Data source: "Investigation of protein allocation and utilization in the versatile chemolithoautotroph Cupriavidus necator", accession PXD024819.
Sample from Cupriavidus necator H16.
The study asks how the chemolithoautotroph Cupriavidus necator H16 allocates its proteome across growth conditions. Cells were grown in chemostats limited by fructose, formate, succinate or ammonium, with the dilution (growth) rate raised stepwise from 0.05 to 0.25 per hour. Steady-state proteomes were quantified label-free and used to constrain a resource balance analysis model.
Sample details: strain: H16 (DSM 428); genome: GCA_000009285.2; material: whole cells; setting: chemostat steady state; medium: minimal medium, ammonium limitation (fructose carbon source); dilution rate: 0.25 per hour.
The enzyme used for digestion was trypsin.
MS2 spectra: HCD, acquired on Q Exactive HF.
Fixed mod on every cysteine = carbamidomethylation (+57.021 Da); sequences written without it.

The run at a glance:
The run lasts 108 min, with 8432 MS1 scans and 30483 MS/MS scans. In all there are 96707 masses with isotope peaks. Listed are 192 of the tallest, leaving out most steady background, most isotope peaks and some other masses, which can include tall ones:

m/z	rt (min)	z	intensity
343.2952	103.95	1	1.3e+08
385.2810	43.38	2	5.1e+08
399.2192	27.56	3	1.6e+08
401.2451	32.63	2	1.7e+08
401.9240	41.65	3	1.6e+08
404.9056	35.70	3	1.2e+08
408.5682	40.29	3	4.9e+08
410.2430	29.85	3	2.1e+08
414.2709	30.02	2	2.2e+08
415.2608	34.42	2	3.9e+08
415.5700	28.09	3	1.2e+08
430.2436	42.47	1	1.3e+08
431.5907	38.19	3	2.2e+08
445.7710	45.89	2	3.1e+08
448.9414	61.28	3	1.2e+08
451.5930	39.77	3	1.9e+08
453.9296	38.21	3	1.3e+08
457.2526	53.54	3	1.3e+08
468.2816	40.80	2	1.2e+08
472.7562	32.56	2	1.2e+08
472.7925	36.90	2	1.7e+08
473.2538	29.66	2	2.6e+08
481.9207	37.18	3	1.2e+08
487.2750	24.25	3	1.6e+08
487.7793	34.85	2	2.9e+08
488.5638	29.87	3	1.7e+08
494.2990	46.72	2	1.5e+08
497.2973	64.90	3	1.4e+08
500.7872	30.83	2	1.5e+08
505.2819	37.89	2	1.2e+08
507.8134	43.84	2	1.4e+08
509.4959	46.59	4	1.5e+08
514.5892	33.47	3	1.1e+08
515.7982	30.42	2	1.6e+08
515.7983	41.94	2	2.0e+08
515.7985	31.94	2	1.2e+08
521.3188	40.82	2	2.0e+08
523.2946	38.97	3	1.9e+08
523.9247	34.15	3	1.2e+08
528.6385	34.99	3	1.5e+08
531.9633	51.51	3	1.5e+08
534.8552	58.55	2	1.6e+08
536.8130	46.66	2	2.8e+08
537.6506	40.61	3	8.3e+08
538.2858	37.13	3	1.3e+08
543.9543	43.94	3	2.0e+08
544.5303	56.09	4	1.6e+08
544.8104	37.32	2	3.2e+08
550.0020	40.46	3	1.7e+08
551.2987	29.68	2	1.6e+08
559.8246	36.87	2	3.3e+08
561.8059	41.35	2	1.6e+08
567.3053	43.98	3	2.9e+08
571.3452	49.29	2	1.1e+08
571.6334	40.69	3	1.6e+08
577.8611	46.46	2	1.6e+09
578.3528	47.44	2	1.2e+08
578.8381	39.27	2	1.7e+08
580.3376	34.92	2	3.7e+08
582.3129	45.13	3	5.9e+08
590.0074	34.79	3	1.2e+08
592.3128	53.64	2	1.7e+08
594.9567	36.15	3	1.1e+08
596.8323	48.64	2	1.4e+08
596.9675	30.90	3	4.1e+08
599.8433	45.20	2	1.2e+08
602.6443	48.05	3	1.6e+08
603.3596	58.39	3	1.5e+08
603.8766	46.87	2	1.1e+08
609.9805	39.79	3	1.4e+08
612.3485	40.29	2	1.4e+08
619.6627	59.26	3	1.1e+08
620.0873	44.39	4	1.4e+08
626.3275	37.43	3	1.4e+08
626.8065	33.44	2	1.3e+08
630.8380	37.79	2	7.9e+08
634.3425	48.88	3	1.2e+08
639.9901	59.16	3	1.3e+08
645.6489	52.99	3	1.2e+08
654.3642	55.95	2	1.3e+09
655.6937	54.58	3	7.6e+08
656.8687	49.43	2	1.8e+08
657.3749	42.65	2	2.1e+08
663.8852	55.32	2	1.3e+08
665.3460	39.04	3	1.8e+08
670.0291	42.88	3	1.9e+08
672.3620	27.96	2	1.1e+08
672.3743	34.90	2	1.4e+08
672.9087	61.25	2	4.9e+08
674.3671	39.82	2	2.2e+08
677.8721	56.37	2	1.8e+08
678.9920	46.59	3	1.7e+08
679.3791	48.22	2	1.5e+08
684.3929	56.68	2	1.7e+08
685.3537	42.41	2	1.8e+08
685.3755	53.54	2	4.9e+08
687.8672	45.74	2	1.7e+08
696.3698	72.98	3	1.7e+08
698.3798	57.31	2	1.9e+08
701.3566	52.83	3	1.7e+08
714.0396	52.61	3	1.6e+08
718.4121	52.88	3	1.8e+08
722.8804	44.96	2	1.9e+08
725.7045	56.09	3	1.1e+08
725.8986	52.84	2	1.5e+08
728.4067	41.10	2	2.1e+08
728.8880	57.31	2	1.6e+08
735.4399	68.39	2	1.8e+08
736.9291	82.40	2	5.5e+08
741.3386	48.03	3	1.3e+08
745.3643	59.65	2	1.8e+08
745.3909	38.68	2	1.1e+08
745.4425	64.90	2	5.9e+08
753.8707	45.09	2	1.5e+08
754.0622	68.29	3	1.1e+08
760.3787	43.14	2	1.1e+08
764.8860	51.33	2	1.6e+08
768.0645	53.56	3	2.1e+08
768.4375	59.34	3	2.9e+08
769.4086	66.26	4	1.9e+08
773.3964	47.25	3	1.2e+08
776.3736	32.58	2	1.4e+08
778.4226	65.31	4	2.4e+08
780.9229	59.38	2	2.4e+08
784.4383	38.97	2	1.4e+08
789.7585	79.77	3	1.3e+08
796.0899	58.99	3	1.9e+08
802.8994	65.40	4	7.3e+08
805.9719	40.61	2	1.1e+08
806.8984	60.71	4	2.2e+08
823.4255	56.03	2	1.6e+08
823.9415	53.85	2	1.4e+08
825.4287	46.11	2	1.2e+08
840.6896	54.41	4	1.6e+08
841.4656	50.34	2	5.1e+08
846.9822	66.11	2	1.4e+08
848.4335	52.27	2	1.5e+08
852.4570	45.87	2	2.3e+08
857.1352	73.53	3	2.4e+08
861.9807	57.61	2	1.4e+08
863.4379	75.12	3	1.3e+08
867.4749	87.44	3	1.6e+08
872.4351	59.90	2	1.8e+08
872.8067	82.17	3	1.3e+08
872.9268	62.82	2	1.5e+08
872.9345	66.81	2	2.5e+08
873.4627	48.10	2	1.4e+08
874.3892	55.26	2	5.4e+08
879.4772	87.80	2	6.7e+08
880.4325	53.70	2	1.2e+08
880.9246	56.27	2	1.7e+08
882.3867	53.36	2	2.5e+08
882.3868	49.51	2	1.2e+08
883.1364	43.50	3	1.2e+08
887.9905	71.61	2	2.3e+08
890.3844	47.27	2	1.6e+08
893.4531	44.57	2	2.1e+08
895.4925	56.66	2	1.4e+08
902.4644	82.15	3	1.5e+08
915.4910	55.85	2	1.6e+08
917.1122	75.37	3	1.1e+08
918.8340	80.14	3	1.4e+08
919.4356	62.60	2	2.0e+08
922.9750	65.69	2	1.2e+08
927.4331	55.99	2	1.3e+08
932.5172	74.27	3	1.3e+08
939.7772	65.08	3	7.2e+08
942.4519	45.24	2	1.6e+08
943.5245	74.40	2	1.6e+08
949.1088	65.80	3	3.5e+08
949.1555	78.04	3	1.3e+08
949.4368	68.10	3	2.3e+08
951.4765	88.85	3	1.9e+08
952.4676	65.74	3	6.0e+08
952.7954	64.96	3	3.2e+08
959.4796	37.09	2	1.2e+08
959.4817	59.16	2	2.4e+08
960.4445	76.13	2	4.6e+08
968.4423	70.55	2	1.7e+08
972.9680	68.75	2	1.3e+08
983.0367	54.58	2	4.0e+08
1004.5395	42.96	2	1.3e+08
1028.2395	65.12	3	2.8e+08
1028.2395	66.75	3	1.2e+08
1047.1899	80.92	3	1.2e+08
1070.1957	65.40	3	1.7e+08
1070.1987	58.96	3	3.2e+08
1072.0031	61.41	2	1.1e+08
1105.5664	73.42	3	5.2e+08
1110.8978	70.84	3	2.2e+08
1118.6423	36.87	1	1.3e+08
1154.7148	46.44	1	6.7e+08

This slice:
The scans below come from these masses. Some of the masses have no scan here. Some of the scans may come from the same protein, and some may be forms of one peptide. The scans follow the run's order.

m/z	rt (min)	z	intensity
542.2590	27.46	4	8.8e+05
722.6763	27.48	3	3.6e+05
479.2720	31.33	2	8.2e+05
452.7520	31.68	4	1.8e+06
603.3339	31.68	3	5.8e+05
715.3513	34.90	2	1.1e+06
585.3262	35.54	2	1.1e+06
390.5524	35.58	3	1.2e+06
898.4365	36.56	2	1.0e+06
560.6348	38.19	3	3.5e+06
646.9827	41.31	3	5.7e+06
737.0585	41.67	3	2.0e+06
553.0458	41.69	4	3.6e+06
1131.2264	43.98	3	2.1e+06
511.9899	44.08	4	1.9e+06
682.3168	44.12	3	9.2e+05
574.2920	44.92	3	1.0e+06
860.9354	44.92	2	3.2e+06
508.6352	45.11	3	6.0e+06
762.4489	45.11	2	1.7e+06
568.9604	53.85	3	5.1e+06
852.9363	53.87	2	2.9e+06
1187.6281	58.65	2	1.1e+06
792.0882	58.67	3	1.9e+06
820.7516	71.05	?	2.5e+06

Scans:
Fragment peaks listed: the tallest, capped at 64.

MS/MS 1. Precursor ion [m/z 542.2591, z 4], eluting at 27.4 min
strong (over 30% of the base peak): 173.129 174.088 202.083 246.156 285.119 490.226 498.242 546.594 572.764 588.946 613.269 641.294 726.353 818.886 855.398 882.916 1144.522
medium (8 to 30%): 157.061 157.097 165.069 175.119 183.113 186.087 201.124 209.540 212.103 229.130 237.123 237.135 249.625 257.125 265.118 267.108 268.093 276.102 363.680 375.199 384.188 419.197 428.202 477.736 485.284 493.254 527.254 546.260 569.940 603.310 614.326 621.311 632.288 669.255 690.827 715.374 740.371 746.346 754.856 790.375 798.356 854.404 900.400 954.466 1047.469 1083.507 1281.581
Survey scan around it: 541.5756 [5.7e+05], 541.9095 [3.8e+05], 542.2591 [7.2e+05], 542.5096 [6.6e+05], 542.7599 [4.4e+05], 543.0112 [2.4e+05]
Peptide call: NSTVGAGAQVHPFCHIDEAR
Confidence: high, 99%
Protein: Bifunctional protein GlmU (glmU, Q0KF07)
Fragment assignments: 1144.52 y9+ | 882.92 y16++ | 173.13 int. TV-CO | 818.89 y14++ | 572.76 y9++ | 285.12 b3-H2O+ | 641.29 y10++ | 202.08 b2+ | 588.95 y16+++ | 174.09 a2+ | 490.23 y4+ | 246.16 y2+ | 546.59 y14+++ M+1 | 603.31 y5+ | 375.20 y3+ | 632.29 y10-H2O++ | 546.26 y14+++ | 569.94 y15+++ | 257.13 int. GAQ | 854.40 y15++ | 201.12 int. TV | 175.12 y1+ | 1281.58 y10+ | 157.10 int. VG | 690.83 y11++ | 746.35 y12-NH3++ | 183.11 int. TV-H2O | 900.40 y7+ | 186.09 int. GAG | 740.37 y6+ | 790.38 y13++ | 754.86 y12++ | 1047.47 y8+ | 237.14 int. VH | 527.25 y13+++ | 229.13 y2-NH3+ | 384.19 b4-H2O+
Looks chimeric with: M(+15.99)QTYEVELDGHER/3 at m/z 541.58, with 276.10 b2+ | 498.24 y4+ | 613.27 y5+ | 669.26 b5+ | 726.35 y6+ | 855.40 y7+ | 954.47 y8+ | 1083.51 y9+

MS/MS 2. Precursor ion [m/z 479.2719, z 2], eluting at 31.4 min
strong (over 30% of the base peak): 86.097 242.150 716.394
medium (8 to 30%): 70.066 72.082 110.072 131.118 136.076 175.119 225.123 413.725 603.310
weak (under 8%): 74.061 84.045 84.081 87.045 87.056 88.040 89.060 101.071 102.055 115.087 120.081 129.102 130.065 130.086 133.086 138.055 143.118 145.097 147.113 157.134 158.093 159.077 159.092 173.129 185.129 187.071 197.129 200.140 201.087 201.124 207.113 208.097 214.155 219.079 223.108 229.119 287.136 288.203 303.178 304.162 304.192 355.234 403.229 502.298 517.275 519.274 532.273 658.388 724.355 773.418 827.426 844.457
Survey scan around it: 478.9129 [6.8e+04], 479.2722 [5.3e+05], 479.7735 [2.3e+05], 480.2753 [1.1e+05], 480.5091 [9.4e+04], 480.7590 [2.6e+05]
Peptide call: LQLAEVER
Confidence: high, 99%
Protein: Bifunctional protein GlmU (glmU, Q0KF07)
Fragment assignments: 86.10 Imm-L/I | 716.39 y6+ | 242.15 b2+ | 603.31 y5+ | 72.08 Imm-V | 175.12 y1+ | 225.12 b2-NH3+ | 413.73 y7-H2O++ | 403.23 y3+ | 532.27 y4+ | 84.05 Imm-E-H2O | 101.07 Imm-Q | 157.13 int. LA-CO | 214.16 a2+ | 827.43 y7-NH3+ | 355.23 b3+ | 102.06 Imm-E | 304.16 y2+ | 201.12 int. EV-CO | 185.13 int. LA | 201.09 int. AE | 844.46 y7+ | 158.09 y1-NH3+ | 229.12 int. EV | 287.14 y2-NH3+

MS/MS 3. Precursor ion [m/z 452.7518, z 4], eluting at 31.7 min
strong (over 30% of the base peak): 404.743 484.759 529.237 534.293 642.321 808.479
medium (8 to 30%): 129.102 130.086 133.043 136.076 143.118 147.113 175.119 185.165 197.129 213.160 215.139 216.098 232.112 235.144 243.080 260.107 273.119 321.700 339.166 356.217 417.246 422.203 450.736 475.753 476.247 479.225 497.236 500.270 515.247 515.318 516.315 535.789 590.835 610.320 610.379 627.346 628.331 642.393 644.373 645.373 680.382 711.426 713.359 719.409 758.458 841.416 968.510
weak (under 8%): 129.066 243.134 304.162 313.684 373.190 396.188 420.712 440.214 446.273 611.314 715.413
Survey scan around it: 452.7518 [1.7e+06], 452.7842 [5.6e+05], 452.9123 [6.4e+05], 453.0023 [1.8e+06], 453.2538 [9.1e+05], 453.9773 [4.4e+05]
Peptide call: EINTGIIVCPTGHLRK
Confidence: high, 99%
Protein: Bifunctional protein GlmU (glmU, Q0KF07)
Fragment assignments: 808.48 y7+ | 484.76 y8++ | 404.74 y7++ | 534.29 y9++ | 497.24 b5-H2O+ | 590.84 y10++ | 260.11 int. VC | 185.17 int. IV-CO | 515.25 b5+ | 476.25 y8-NH3++ | 133.04 Imm-C(cam) | 711.43 y6+ | 968.51 y8+ | 610.38 y5+ | 147.11 y1+ | 129.10 y1-H2O+ | 216.10 int. NT | 213.16 int. IV | 628.33 b6+ | 232.11 int. VC-CO | 475.75 y8-H2O++ | 610.32 b6-H2O+ | 339.17 b3-H2O+ | 130.09 y1-NH3+ | 215.14 a2+ | 273.12 int. NTG | 356.22 y6++ | 440.21 b4-H2O+ | 243.13 b2+ | 373.19 int. IVC
Looks chimeric with: RNEELAQVLER/3 at m/z 452.91, with 175.12 y1+ | 304.16 y2+ | 417.25 y3+ | 516.32 y4+ | 529.24 b4+ | 642.32 b5+ | 644.37 y5+ | 713.36 b6+ | 715.41 y6+ | 841.42 b7+

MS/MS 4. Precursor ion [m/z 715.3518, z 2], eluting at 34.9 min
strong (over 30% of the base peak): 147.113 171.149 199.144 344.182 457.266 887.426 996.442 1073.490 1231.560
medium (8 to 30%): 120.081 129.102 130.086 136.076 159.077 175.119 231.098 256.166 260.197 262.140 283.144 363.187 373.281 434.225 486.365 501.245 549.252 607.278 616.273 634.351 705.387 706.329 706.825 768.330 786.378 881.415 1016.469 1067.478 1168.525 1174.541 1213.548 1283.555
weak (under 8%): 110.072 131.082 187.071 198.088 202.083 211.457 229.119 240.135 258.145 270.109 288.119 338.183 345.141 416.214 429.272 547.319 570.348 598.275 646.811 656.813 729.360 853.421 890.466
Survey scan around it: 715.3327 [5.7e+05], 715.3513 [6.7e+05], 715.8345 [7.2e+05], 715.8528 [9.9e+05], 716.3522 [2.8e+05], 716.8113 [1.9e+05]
Peptide call: VVGTGETGLDYYR
Confidence: high, 99%
Protein: Mg-dependent DNase (H16_A1573, Q0KBB6)
Fragment assignments: 171.15 a2+ | 1231.56 y11+ | 199.14 b2+ | 887.43 y7+ | 1073.49 y9+ | 786.38 y6+ | 501.25 y3+ | 616.27 y4+ | 175.12 y1+ | 159.08 int. GT | 231.10 int. ET | 136.08 Imm-Y | 256.17 b3+ | 1016.47 y8+ | 1174.54 y10+ | 1213.55 y11-H2O+ | 607.28 y11-H2O++ | 187.07 int. GE | 270.11 int. TGE-H2O | 656.81 y12-H2O++ | 338.18 y2+ | 229.12 int. LD | 729.36 y5+ | 131.08 int. GT-CO | 258.15 int. VGT | 288.12 int. TGE | 240.14 int. VGT-H2O | 345.14 int. GTGE
Looks chimeric with: YFFGSHVSTETGGAASSTAIR/3 at m/z 716.01, with 547.32 y5+ | 634.35 y6+ | 705.39 y7+ | 890.47 y10+

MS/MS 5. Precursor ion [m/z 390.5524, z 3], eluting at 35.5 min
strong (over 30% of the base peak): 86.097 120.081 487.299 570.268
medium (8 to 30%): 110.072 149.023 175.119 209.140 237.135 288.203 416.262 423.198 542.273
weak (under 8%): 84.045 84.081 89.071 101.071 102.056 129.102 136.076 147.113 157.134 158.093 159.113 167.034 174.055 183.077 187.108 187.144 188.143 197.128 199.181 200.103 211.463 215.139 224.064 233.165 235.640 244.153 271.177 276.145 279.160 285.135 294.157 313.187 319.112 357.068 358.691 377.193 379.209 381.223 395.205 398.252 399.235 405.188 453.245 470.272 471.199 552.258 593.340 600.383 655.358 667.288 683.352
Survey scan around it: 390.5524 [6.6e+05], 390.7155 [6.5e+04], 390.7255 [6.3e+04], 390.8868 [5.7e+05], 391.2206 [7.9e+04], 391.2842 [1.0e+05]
Peptide call: HVGEFIAQLR
Confidence: high, 99%
Protein: Mg-dependent DNase (H16_A1573, Q0KBB6)
Fragment assignments: 86.10 Imm-L/I | 487.30 y4+ | 570.27 b5+ | 120.08 Imm-F | 423.20 b4+ | 416.26 y3+ | 237.14 b2+ | 175.12 y1+ | 110.07 Imm-H | 542.27 a5+ | 209.14 a2+ | 288.20 y2+ | 600.38 y5+ | 200.10 int. AQ | 683.35 b6+ | 470.27 y4-NH3+ | 271.18 y2-NH3+ | 158.09 y1-NH3+ | 399.24 y3-NH3+ | 84.05 Imm-E-H2O | 395.21 a4+ | 294.16 b3+ | 405.19 b4-H2O+ | 101.07 Imm-Q | 552.26 b5-H2O+ | 655.36 a6+ | 244.15 y4++ | 398.25 y3-H2O+ | 313.19 int. IAQ | 102.06 Imm-E | 276.15 b3-H2O+ | 235.64 y4-NH3++

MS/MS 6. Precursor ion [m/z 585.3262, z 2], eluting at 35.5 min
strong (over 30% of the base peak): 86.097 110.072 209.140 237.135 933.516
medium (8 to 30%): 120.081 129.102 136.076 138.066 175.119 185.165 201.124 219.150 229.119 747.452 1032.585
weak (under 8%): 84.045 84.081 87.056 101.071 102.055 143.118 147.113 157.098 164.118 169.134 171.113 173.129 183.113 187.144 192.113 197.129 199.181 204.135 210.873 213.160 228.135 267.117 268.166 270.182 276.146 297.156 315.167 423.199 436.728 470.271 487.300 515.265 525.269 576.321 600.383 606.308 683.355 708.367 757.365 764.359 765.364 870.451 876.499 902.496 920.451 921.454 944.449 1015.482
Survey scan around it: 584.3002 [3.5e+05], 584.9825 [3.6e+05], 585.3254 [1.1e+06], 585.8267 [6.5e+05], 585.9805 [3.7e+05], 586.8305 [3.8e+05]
Same neutral mass as scan 5, in a different charge state and at about the same time. The peaks in common include scan 5's b2+, b4+, b6+, y1+, y4+ and y5+.
Peptide call: HVGEFIAQLR
Confidence: high, 99%
Protein: Mg-dependent DNase (H16_A1573, Q0KBB6)
Fragment assignments: 933.52 y8+ | 209.14 a2+ | 110.07 Imm-H | 237.14 b2+ | 86.10 Imm-L/I | 1032.59 y9+ | 120.08 Imm-F | 175.12 y1+ | 129.10 int. VG-CO | 747.45 y6+ | 101.07 Imm-Q | 157.10 int. VG | 84.05 Imm-E-H2O | 423.20 b4+ | 487.30 y4+ | 600.38 y5+ | 876.50 y7+ | 102.06 Imm-E | 276.15 b3-H2O+ | 576.32 prec-H2O++ | 470.27 y4-NH3+ | 683.36 b6+

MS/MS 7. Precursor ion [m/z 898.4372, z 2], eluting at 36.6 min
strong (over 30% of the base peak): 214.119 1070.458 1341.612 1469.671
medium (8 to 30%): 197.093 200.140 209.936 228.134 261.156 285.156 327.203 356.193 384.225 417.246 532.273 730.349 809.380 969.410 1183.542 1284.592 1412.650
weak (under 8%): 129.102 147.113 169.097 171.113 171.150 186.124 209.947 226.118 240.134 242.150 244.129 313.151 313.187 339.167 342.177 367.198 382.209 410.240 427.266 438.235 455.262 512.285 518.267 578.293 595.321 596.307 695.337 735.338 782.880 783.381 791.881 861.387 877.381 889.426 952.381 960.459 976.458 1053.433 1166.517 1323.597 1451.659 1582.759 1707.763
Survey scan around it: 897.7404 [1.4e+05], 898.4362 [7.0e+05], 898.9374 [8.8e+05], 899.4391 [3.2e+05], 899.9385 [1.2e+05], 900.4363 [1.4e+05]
Peptide call: VNIGAGTITCNYDGVNK
Confidence: high, 99%
Protein: Bifunctional protein GlmU (glmU, Q0KF07)
Fragment assignments: 214.12 b2+ | 1070.46 y9+ | 1341.61 y12+ | 1469.67 y14+ | 1183.54 y10+ | 417.25 y4+ | 261.16 y2+ | 969.41 y8+ | 1412.65 y13+ | 1284.59 y11+ | 197.09 b2-NH3+ | 532.27 y5+ | 809.38 y7+ | 356.19 int. NIGA | 200.14 int. NI-CO | 228.13 int. NI | 327.20 b3+ | 285.16 int. NIG | 384.23 b4+ | 129.10 y1-H2O+ | 791.88 y15++ | 438.24 b5-NH3+ | 1582.76 y15+ | 1053.43 y9-NH3+ | 695.34 y6+ | 1323.60 y12-H2O+ | 1451.66 y14-H2O+ | 147.11 y1+ | 595.32 b7-H2O+ | 783.38 y15-H2O++ M+1 | 171.11 int. IG | 242.15 int. IGA | 889.43 prec-H2O++ | 782.88 y15-H2O++ | 455.26 b5+ | 186.12 a2+ | 596.31 b7-NH3+ | 735.34 y14++ | 244.13 y2-NH3+ | 427.27 a5+ | 367.20 b4-NH3+ | 512.29 b6+ | 952.38 y8-NH3+ | 1166.52 y10-NH3+

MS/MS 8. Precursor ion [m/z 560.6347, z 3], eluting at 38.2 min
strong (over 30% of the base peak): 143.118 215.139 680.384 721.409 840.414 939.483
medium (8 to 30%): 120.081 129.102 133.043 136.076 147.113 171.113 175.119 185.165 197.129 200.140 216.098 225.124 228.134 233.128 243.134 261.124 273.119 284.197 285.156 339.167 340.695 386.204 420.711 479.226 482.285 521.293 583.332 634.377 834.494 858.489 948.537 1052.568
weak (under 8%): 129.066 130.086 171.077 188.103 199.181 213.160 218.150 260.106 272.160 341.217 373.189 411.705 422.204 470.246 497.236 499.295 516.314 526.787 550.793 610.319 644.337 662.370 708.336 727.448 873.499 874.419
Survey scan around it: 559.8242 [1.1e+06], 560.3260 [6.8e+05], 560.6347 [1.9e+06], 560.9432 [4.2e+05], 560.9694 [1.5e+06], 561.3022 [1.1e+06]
Relative to scan 3, this peptide measures about 128.10 Da lighter. Recurring here: scan 3's b2+. Shifted by that mass, divided by the ion's charge: scan 3's y5+ to 482.29 (y4+ here), y6+ to 583.33 (y5+ here), y7+ to 680.38 (y6+ here), y7++ to 340.70 (y6++ here), y8+ to 840.41 (y7+ here).
Peptide call: EINTGIIVCPTGHLR
Confidence: high, 99%
Protein: Bifunctional protein GlmU (glmU, Q0KF07)
Fragment assignments: 680.38 y6+ | 840.41 y7+ | 215.14 a2+ | 939.48 y8+ | 1052.57 y9+ | 133.04 Imm-C(cam) | 420.71 y7++ | 216.10 int. NT | 200.14 int. IN-CO | 284.20 int. GII | 339.17 b3-H2O+ | 273.12 int. NTG | 340.70 y6++ | 386.20 int. INTG | 583.33 y5+ | 482.29 y4+ | 185.17 int. IV-CO | 175.12 y1+ | 225.12 b2-H2O+ | 243.13 b2+ | 228.13 int. IN | 526.79 y9++ | 272.16 int. TGI | 188.10 int. NT-CO | 213.16 int. IV | 411.71 y7-H2O++ | 260.11 int. VC | 497.24 b5-H2O+ | 470.25 y8++ | 662.37 y12++ | 373.19 int. IVC | 610.32 b6-H2O+
Looks chimeric with: GLNISITTTAK/2 at m/z 559.82, with 147.11 y1+ | 171.11 b2+ | 218.15 y2+ | 285.16 b3+ | 521.29 y5+ | 634.38 y6+ | 721.41 y7+ | 834.49 y8+ | 948.54 y9+

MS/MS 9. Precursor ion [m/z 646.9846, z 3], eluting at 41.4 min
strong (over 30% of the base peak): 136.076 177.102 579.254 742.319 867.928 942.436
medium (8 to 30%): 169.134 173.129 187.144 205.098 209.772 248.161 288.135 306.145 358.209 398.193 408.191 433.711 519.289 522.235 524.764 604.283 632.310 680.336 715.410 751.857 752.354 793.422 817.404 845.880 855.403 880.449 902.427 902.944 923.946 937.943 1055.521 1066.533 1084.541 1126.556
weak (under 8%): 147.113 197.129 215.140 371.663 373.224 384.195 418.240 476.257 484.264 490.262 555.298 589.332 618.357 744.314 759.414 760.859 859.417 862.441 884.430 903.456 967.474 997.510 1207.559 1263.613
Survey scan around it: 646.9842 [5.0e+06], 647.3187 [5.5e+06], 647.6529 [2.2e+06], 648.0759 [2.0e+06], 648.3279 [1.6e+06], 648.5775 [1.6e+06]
Peptide call: GFTLQEHALSLYGNCTK
Confidence: high, 99%
Protein: Ferric uptake regulation protein (fur, Q0K703)
Fragment assignments: 177.10 a2+ | 742.32 y6+ | 579.25 y5+ | 942.44 y8+ | 136.08 Imm-Y | 867.93 y15++ | 205.10 b2+ | 1055.52 y9+ | 306.15 b3+ | 855.40 y7+ | 752.35 y13-NH3++ | 1126.56 y10+ | 187.14 int. TL-CO | 817.40 y14++ | 632.31 y11++ | 1066.53 b10-H2O+ | 408.19 y3+ | 522.24 y4+ | 398.19 b7-H2O++ | 288.14 b3-H2O+ | 751.86 y13-H2O++ | 433.71 b8-H2O++ | 248.16 y2+ | 1084.54 b10+ | 884.43 b8+ | 215.14 int. TL | 1263.61 y11+ | 147.11 y1+ | 197.13 int. TL-H2O | 997.51 b9+ | 859.42 y15-NH3++ | 371.66 y6++ | 760.86 y13++

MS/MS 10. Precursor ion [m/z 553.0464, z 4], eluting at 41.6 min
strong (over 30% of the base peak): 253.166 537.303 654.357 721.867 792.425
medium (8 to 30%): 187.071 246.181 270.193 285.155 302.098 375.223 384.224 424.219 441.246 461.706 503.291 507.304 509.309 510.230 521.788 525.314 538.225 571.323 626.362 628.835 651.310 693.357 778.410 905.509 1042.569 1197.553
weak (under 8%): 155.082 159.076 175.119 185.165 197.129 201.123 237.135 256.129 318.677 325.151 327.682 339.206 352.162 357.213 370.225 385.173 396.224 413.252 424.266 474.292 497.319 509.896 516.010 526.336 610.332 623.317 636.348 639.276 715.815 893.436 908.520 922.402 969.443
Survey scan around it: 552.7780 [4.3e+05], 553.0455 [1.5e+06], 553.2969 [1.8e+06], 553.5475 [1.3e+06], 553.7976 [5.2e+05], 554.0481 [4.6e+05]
Peptide call: LRPGTELGEDVHIGNFVEVK
Confidence: high, 99%
Protein: Bifunctional protein GlmU (glmU, Q0KF07)
Fragment assignments: 654.36 b6+ | 721.87 y13++ | 792.43 y7+ | 253.17 b2-NH3+ | 905.51 y8+ | 246.18 y2+ | 521.79 y9++ | 270.19 b2+ | 525.31 b5+ | 1042.57 y9+ | 626.36 a6+ | 778.41 y14++ | 507.30 b5-H2O+ | 302.10 int. GED | 384.22 b7++ | 375.22 y3+ | 628.84 y11++ | 571.32 y10++ | 285.16 int. IGN | 693.36 y12++ | 187.07 int. GE | 327.68 b6++ | 318.68 b6-H2O++ | 357.21 y3-H2O+ | 636.35 b6-H2O+ | 175.12 b3-H2O++ | 385.17 int. PGTE | 424.27 b4+ | 159.08 int. GT | 474.29 y4+ | 237.14 int. VH | 352.16 int. DVH | 497.32 a5+ | 256.13 int. PGT | 155.08 int. PG

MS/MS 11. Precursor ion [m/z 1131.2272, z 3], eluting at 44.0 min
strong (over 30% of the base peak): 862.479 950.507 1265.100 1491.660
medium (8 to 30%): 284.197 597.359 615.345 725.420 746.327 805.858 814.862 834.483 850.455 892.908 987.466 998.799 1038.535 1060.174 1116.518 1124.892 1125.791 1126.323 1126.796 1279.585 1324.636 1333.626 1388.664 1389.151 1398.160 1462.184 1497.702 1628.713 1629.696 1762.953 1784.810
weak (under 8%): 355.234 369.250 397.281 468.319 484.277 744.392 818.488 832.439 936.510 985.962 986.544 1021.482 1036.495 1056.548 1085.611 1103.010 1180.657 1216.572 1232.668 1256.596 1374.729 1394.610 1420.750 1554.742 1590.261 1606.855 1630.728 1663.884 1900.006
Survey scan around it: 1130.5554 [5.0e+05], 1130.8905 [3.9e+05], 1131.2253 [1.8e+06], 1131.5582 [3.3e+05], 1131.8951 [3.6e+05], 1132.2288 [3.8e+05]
Peptide call: VLALAEQHPNLYASVGVHPDYEGGEEPTLER at M+1
Confidence: high, 99%
Protein: Mg-dependent DNase (H16_A1573, Q0KBB6)
Fragment assignments: 1491.66 y13+ | 1265.10 y23++ | 862.48 b8+ | 950.51 b18++ | 1762.95 b17+ | 1333.63 y24++ | 284.20 b3+ | 814.86 y14++ | 1389.15 y25-NH3++ | 1279.59 y11+ | 1628.71 y14+ | 615.35 y5+ | 987.47 y9+ | 834.48 a8+ | 1124.89 prec-H2O+++ | 725.42 b7+ | 1324.64 y24-H2O++ | 1497.70 y27++ | 805.86 y14-H2O++ | 1060.17 y29+++ | 1116.52 y10+ | 1388.66 b26++ | 597.36 b6+ | 1462.18 y26++ | 746.33 y13++ | 892.91 y16++ | 1784.81 y16+ | 397.28 b4+ | 744.39 y6+ | 1256.60 y23-NH3++ | 1663.88 b16+ | 1216.57 y22++ | 1606.86 b15+ | 468.32 b5+ | 1056.55 b20++ | 1900.01 b18+ | 1420.75 b13+ | 985.96 y18++ | 1036.50 y28+++ | 369.25 int. LALA | 1021.48 y19++ | 1394.61 y12+ | 1103.01 y20++ | 832.44 b16++

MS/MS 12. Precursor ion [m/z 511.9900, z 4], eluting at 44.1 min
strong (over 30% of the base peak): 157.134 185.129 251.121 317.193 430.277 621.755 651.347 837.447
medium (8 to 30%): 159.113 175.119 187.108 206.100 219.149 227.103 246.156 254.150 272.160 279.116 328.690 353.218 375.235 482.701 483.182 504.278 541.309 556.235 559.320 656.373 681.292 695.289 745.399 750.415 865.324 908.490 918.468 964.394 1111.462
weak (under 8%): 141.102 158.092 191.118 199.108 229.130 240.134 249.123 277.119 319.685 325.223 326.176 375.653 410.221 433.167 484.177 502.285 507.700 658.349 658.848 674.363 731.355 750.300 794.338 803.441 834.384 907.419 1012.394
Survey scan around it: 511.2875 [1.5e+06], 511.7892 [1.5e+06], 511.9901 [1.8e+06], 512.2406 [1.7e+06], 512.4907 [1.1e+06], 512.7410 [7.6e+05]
Peptide call: MFVDSHCHIDFPELAAR
Confidence: high, 99%
Protein: Mg-dependent DNase (H16_A1573, Q0KBB6)
Fragment assignments: 430.28 y4+ | 621.76 b10++ | 317.19 y3+ | 251.12 a2+ | 559.32 y5+ | 175.12 y1+ | 656.37 y6+ | 279.12 b2+ | 328.69 y6++ | 695.29 b11++ | 541.31 y5-H2O+ | 246.16 y2+ | 918.47 y8+ | 507.70 b8++ | 834.38 y14++ | 803.44 y7+ | 158.09 y1-NH3+ | 229.13 y2-NH3+ | 319.69 y6-H2O++

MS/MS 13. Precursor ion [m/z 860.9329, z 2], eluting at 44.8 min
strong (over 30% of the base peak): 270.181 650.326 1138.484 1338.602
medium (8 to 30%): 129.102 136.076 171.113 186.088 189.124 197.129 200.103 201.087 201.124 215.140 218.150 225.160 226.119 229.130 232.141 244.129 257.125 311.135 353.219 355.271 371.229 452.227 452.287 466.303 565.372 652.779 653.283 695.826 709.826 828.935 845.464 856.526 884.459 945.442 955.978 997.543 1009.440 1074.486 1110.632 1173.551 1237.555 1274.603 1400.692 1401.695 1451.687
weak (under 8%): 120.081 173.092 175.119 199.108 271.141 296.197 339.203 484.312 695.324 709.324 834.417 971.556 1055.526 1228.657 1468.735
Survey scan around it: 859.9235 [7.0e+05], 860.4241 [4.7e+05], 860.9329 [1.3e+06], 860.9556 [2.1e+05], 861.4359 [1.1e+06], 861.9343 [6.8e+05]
Peptide call: LGVLTVEM(+15.99)PDPTGYGR
Confidence: high, 99%
Protein: Bifunctional protein GlmU (glmU, Q0KF07)
Fragment assignments: 650.33 y6+ | 1138.48 y10+ | 270.18 b3+ | 1338.60 y12+ | 1074.49 y10-CH4SO+ | 1237.56 y11+ | 1009.44 y9+ | 1274.60 y12-CH4SO+ | 1173.55 y11-CH4SO+ | 828.94 prec-CH4SO++ | 466.30 b5-H2O+ | 232.14 y2+ | 171.11 b2+ | 371.23 int. GVLT | 945.44 y9-CH4SO+ | 201.12 int. TV | 565.37 b6-H2O+ | 215.14 int. LT | 1451.69 y13+ | 452.23 y4+ | 136.08 Imm-Y | 197.13 int. LT-H2O | 484.31 b5+ | 175.12 y1+ | 199.11 int. PT

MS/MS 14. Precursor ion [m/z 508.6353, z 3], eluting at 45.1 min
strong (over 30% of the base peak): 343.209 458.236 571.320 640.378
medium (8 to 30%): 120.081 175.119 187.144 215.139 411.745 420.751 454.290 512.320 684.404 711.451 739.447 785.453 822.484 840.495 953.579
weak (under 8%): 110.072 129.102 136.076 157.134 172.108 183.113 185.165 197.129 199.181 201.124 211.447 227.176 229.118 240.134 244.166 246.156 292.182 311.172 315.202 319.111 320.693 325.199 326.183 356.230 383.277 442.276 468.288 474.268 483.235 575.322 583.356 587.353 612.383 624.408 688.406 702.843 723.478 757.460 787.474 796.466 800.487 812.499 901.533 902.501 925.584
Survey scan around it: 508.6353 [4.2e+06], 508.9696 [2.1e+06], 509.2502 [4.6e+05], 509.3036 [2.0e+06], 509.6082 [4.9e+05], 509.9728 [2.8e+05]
Peptide call: RLLEAGVTLLDPAR
Confidence: high, 99%
Protein: Bifunctional protein GlmU (glmU, Q0KF07)
Fragment assignments: 343.21 y3+ | 640.38 b6+ | 571.32 y5+ | 458.24 y4+ | 739.45 b7+ | 822.48 b8-H2O+ | 785.45 y7+ | 840.50 b8+ | 187.14 int. TL-CO | 711.45 a7+ | 684.40 y6+ | 175.12 y1+ | 411.75 b8-H2O++ | 420.75 b8++ | 953.58 b9+ | 512.32 b4+ | 215.14 int. TL | 583.36 b5+ | 201.12 int. VT | 229.12 int. LD | 199.18 int. LL-CO | 326.18 y3-NH3+ | 812.50 a8+ | 183.11 int. VT-H2O | 925.58 a9+ | 612.38 a6+ | 227.18 int. LL | 292.18 b5++ | 320.69 b6++ | 468.29 b9-H2O++ | 383.28 b3+ | 172.11 y3++ | 325.20 y3-H2O+ | 246.16 y2+ | 197.13 int. TL-H2O

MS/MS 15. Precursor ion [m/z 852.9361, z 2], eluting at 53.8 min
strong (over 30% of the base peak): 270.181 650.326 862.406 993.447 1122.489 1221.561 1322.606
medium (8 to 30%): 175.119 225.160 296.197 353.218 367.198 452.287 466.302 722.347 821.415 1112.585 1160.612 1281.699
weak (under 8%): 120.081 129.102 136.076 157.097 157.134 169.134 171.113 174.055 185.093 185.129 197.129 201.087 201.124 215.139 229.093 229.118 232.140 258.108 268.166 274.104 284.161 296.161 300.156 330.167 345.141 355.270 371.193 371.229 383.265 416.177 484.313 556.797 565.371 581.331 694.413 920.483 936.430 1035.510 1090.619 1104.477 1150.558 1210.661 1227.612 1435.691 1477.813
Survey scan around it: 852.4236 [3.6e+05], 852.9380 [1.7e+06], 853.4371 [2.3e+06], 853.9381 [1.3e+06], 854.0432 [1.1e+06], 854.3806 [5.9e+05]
Against scan 13, this peptide measures about 15.99 Da lighter. Shared peaks include that scan's b2+, b3+, b5+, y1+, y2+ and y6+. Moved by the same mass: scan 13's y9+ to 993.45, y10+ to 1122.49, y11+ to 1221.56, y12+ to 1322.61, y13+ to 1435.69.
Peptide call: LGVLTVEMPDPTGYGR
Confidence: high, 99%
Protein: Bifunctional protein GlmU (glmU, Q0KF07)
Fragment assignments: 650.33 y6+ | 862.41 y8+ | 1122.49 y10+ | 270.18 b3+ | 1322.61 y12+ | 993.45 y9+ | 1221.56 y11+ | 466.30 b5-H2O+ | 175.12 y1+ | 197.13 int. LT-H2O | 565.37 b6-H2O+ | 171.11 b2+ | 484.31 b5+ | 371.23 int. GVLT | 1435.69 y13+ | 355.27 a4+ | 232.14 y2+ | 201.12 int. TV | 1104.48 y10-H2O+ | 694.41 b7-H2O+ | 383.27 b4+ | 136.08 Imm-Y | 215.14 int. LT | 129.10 int. GV-CO | 229.12 int. VE | 330.17 int. TVE | 157.10 int. GV

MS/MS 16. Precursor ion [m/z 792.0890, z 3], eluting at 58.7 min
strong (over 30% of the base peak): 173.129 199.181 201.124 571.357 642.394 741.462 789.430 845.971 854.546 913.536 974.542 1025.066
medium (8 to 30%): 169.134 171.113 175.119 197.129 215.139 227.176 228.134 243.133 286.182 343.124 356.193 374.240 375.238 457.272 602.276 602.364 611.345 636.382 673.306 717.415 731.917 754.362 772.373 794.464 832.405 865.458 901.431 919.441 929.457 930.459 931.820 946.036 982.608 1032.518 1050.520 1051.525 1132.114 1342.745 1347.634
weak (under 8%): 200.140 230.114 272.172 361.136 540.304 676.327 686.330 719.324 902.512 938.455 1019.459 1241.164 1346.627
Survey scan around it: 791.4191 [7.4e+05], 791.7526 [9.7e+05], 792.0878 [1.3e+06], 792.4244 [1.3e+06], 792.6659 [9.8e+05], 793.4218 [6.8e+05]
Peptide call: TVIEDDVFIGSDTQLVAPVTVR
Confidence: high, 99%
Protein: Bifunctional protein GlmU (glmU, Q0KF07)
Fragment assignments: 741.46 y7+ | 642.39 y6+ | 571.36 y5+ | 173.13 a2+ | 201.12 b2+ | 854.55 y8+ | 175.12 y1+ | 169.13 int. PV-CO | 919.44 b8+ | 982.61 y9+ | 1032.52 b9+ | 772.37 b7+ | 197.13 int. PV | 901.43 b8-H2O+ | 171.11 int. IG | 243.13 int. IE | 286.18 y5++ | 1342.75 y13+ | 673.31 b6+ | 215.14 int. IE-CO | 754.36 b7-H2O+ | 375.24 y3+ | 230.11 int. TQ | 361.14 int. GSDT

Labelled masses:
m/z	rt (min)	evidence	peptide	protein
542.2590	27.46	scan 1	NSTVGAGAQVHPFCHIDEAR	glmU
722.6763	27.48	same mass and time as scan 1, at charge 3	NSTVGAGAQVHPFCHIDEAR	glmU
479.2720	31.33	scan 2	LQLAEVER	glmU
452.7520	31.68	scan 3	EINTGIIVCPTGHLRK	glmU
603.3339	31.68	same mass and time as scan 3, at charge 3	EINTGIIVCPTGHLRK	glmU
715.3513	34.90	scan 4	VVGTGETGLDYYR	Mg-dependent DNase (Q0KBB6)
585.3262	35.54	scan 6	HVGEFIAQLR	Mg-dependent DNase (Q0KBB6)
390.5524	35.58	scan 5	HVGEFIAQLR	Mg-dependent DNase (Q0KBB6)
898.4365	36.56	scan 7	VNIGAGTITCNYDGVNK	glmU
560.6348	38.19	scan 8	EINTGIIVCPTGHLR	glmU
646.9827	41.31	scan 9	GFTLQEHALSLYGNCTK	fur
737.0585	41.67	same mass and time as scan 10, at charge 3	LRPGTELGEDVHIGNFVEVK	glmU
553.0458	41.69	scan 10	LRPGTELGEDVHIGNFVEVK	glmU
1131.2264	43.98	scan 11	VLALAEQHPNLYASVGVHPDYEGGEEPTLER at M+1	Mg-dependent DNase (Q0KBB6)
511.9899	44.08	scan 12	MFVDSHCHIDFPELAAR	Mg-dependent DNase (Q0KBB6)
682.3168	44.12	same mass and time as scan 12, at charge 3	MFVDSHCHIDFPELAAR	Mg-dependent DNase (Q0KBB6)
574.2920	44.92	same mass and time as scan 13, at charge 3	LGVLTVEM(+15.99)PDPTGYGR	glmU
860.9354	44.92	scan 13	LGVLTVEM(+15.99)PDPTGYGR	glmU
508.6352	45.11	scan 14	RLLEAGVTLLDPAR	glmU
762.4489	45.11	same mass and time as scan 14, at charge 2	RLLEAGVTLLDPAR	glmU
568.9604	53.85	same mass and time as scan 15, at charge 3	LGVLTVEMPDPTGYGR	glmU
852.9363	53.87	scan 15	LGVLTVEMPDPTGYGR	glmU
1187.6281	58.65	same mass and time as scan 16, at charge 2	TVIEDDVFIGSDTQLVAPVTVR	glmU
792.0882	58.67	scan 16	TVIEDDVFIGSDTQLVAPVTVR	glmU
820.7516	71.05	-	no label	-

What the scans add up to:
- Scans 1, 2, 3, 7, 8, 10, 13, 14, 15 and 16: 9 peptides of Bifunctional protein GlmU (glmU, Q0KF07). These scans cover residues 121-136, 163-178, 226-233, 242-255, 296-315, 328-347, 372-388 and 391-412 of its 454 residues.
- Scans 4, 5, 6, 11 and 12: 4 peptides of Mg-dependent DNase (H16_A1573, Q0KBB6). These scans cover residues 1-17, 46-76, 86-98 and 227-236 of its 264 residues.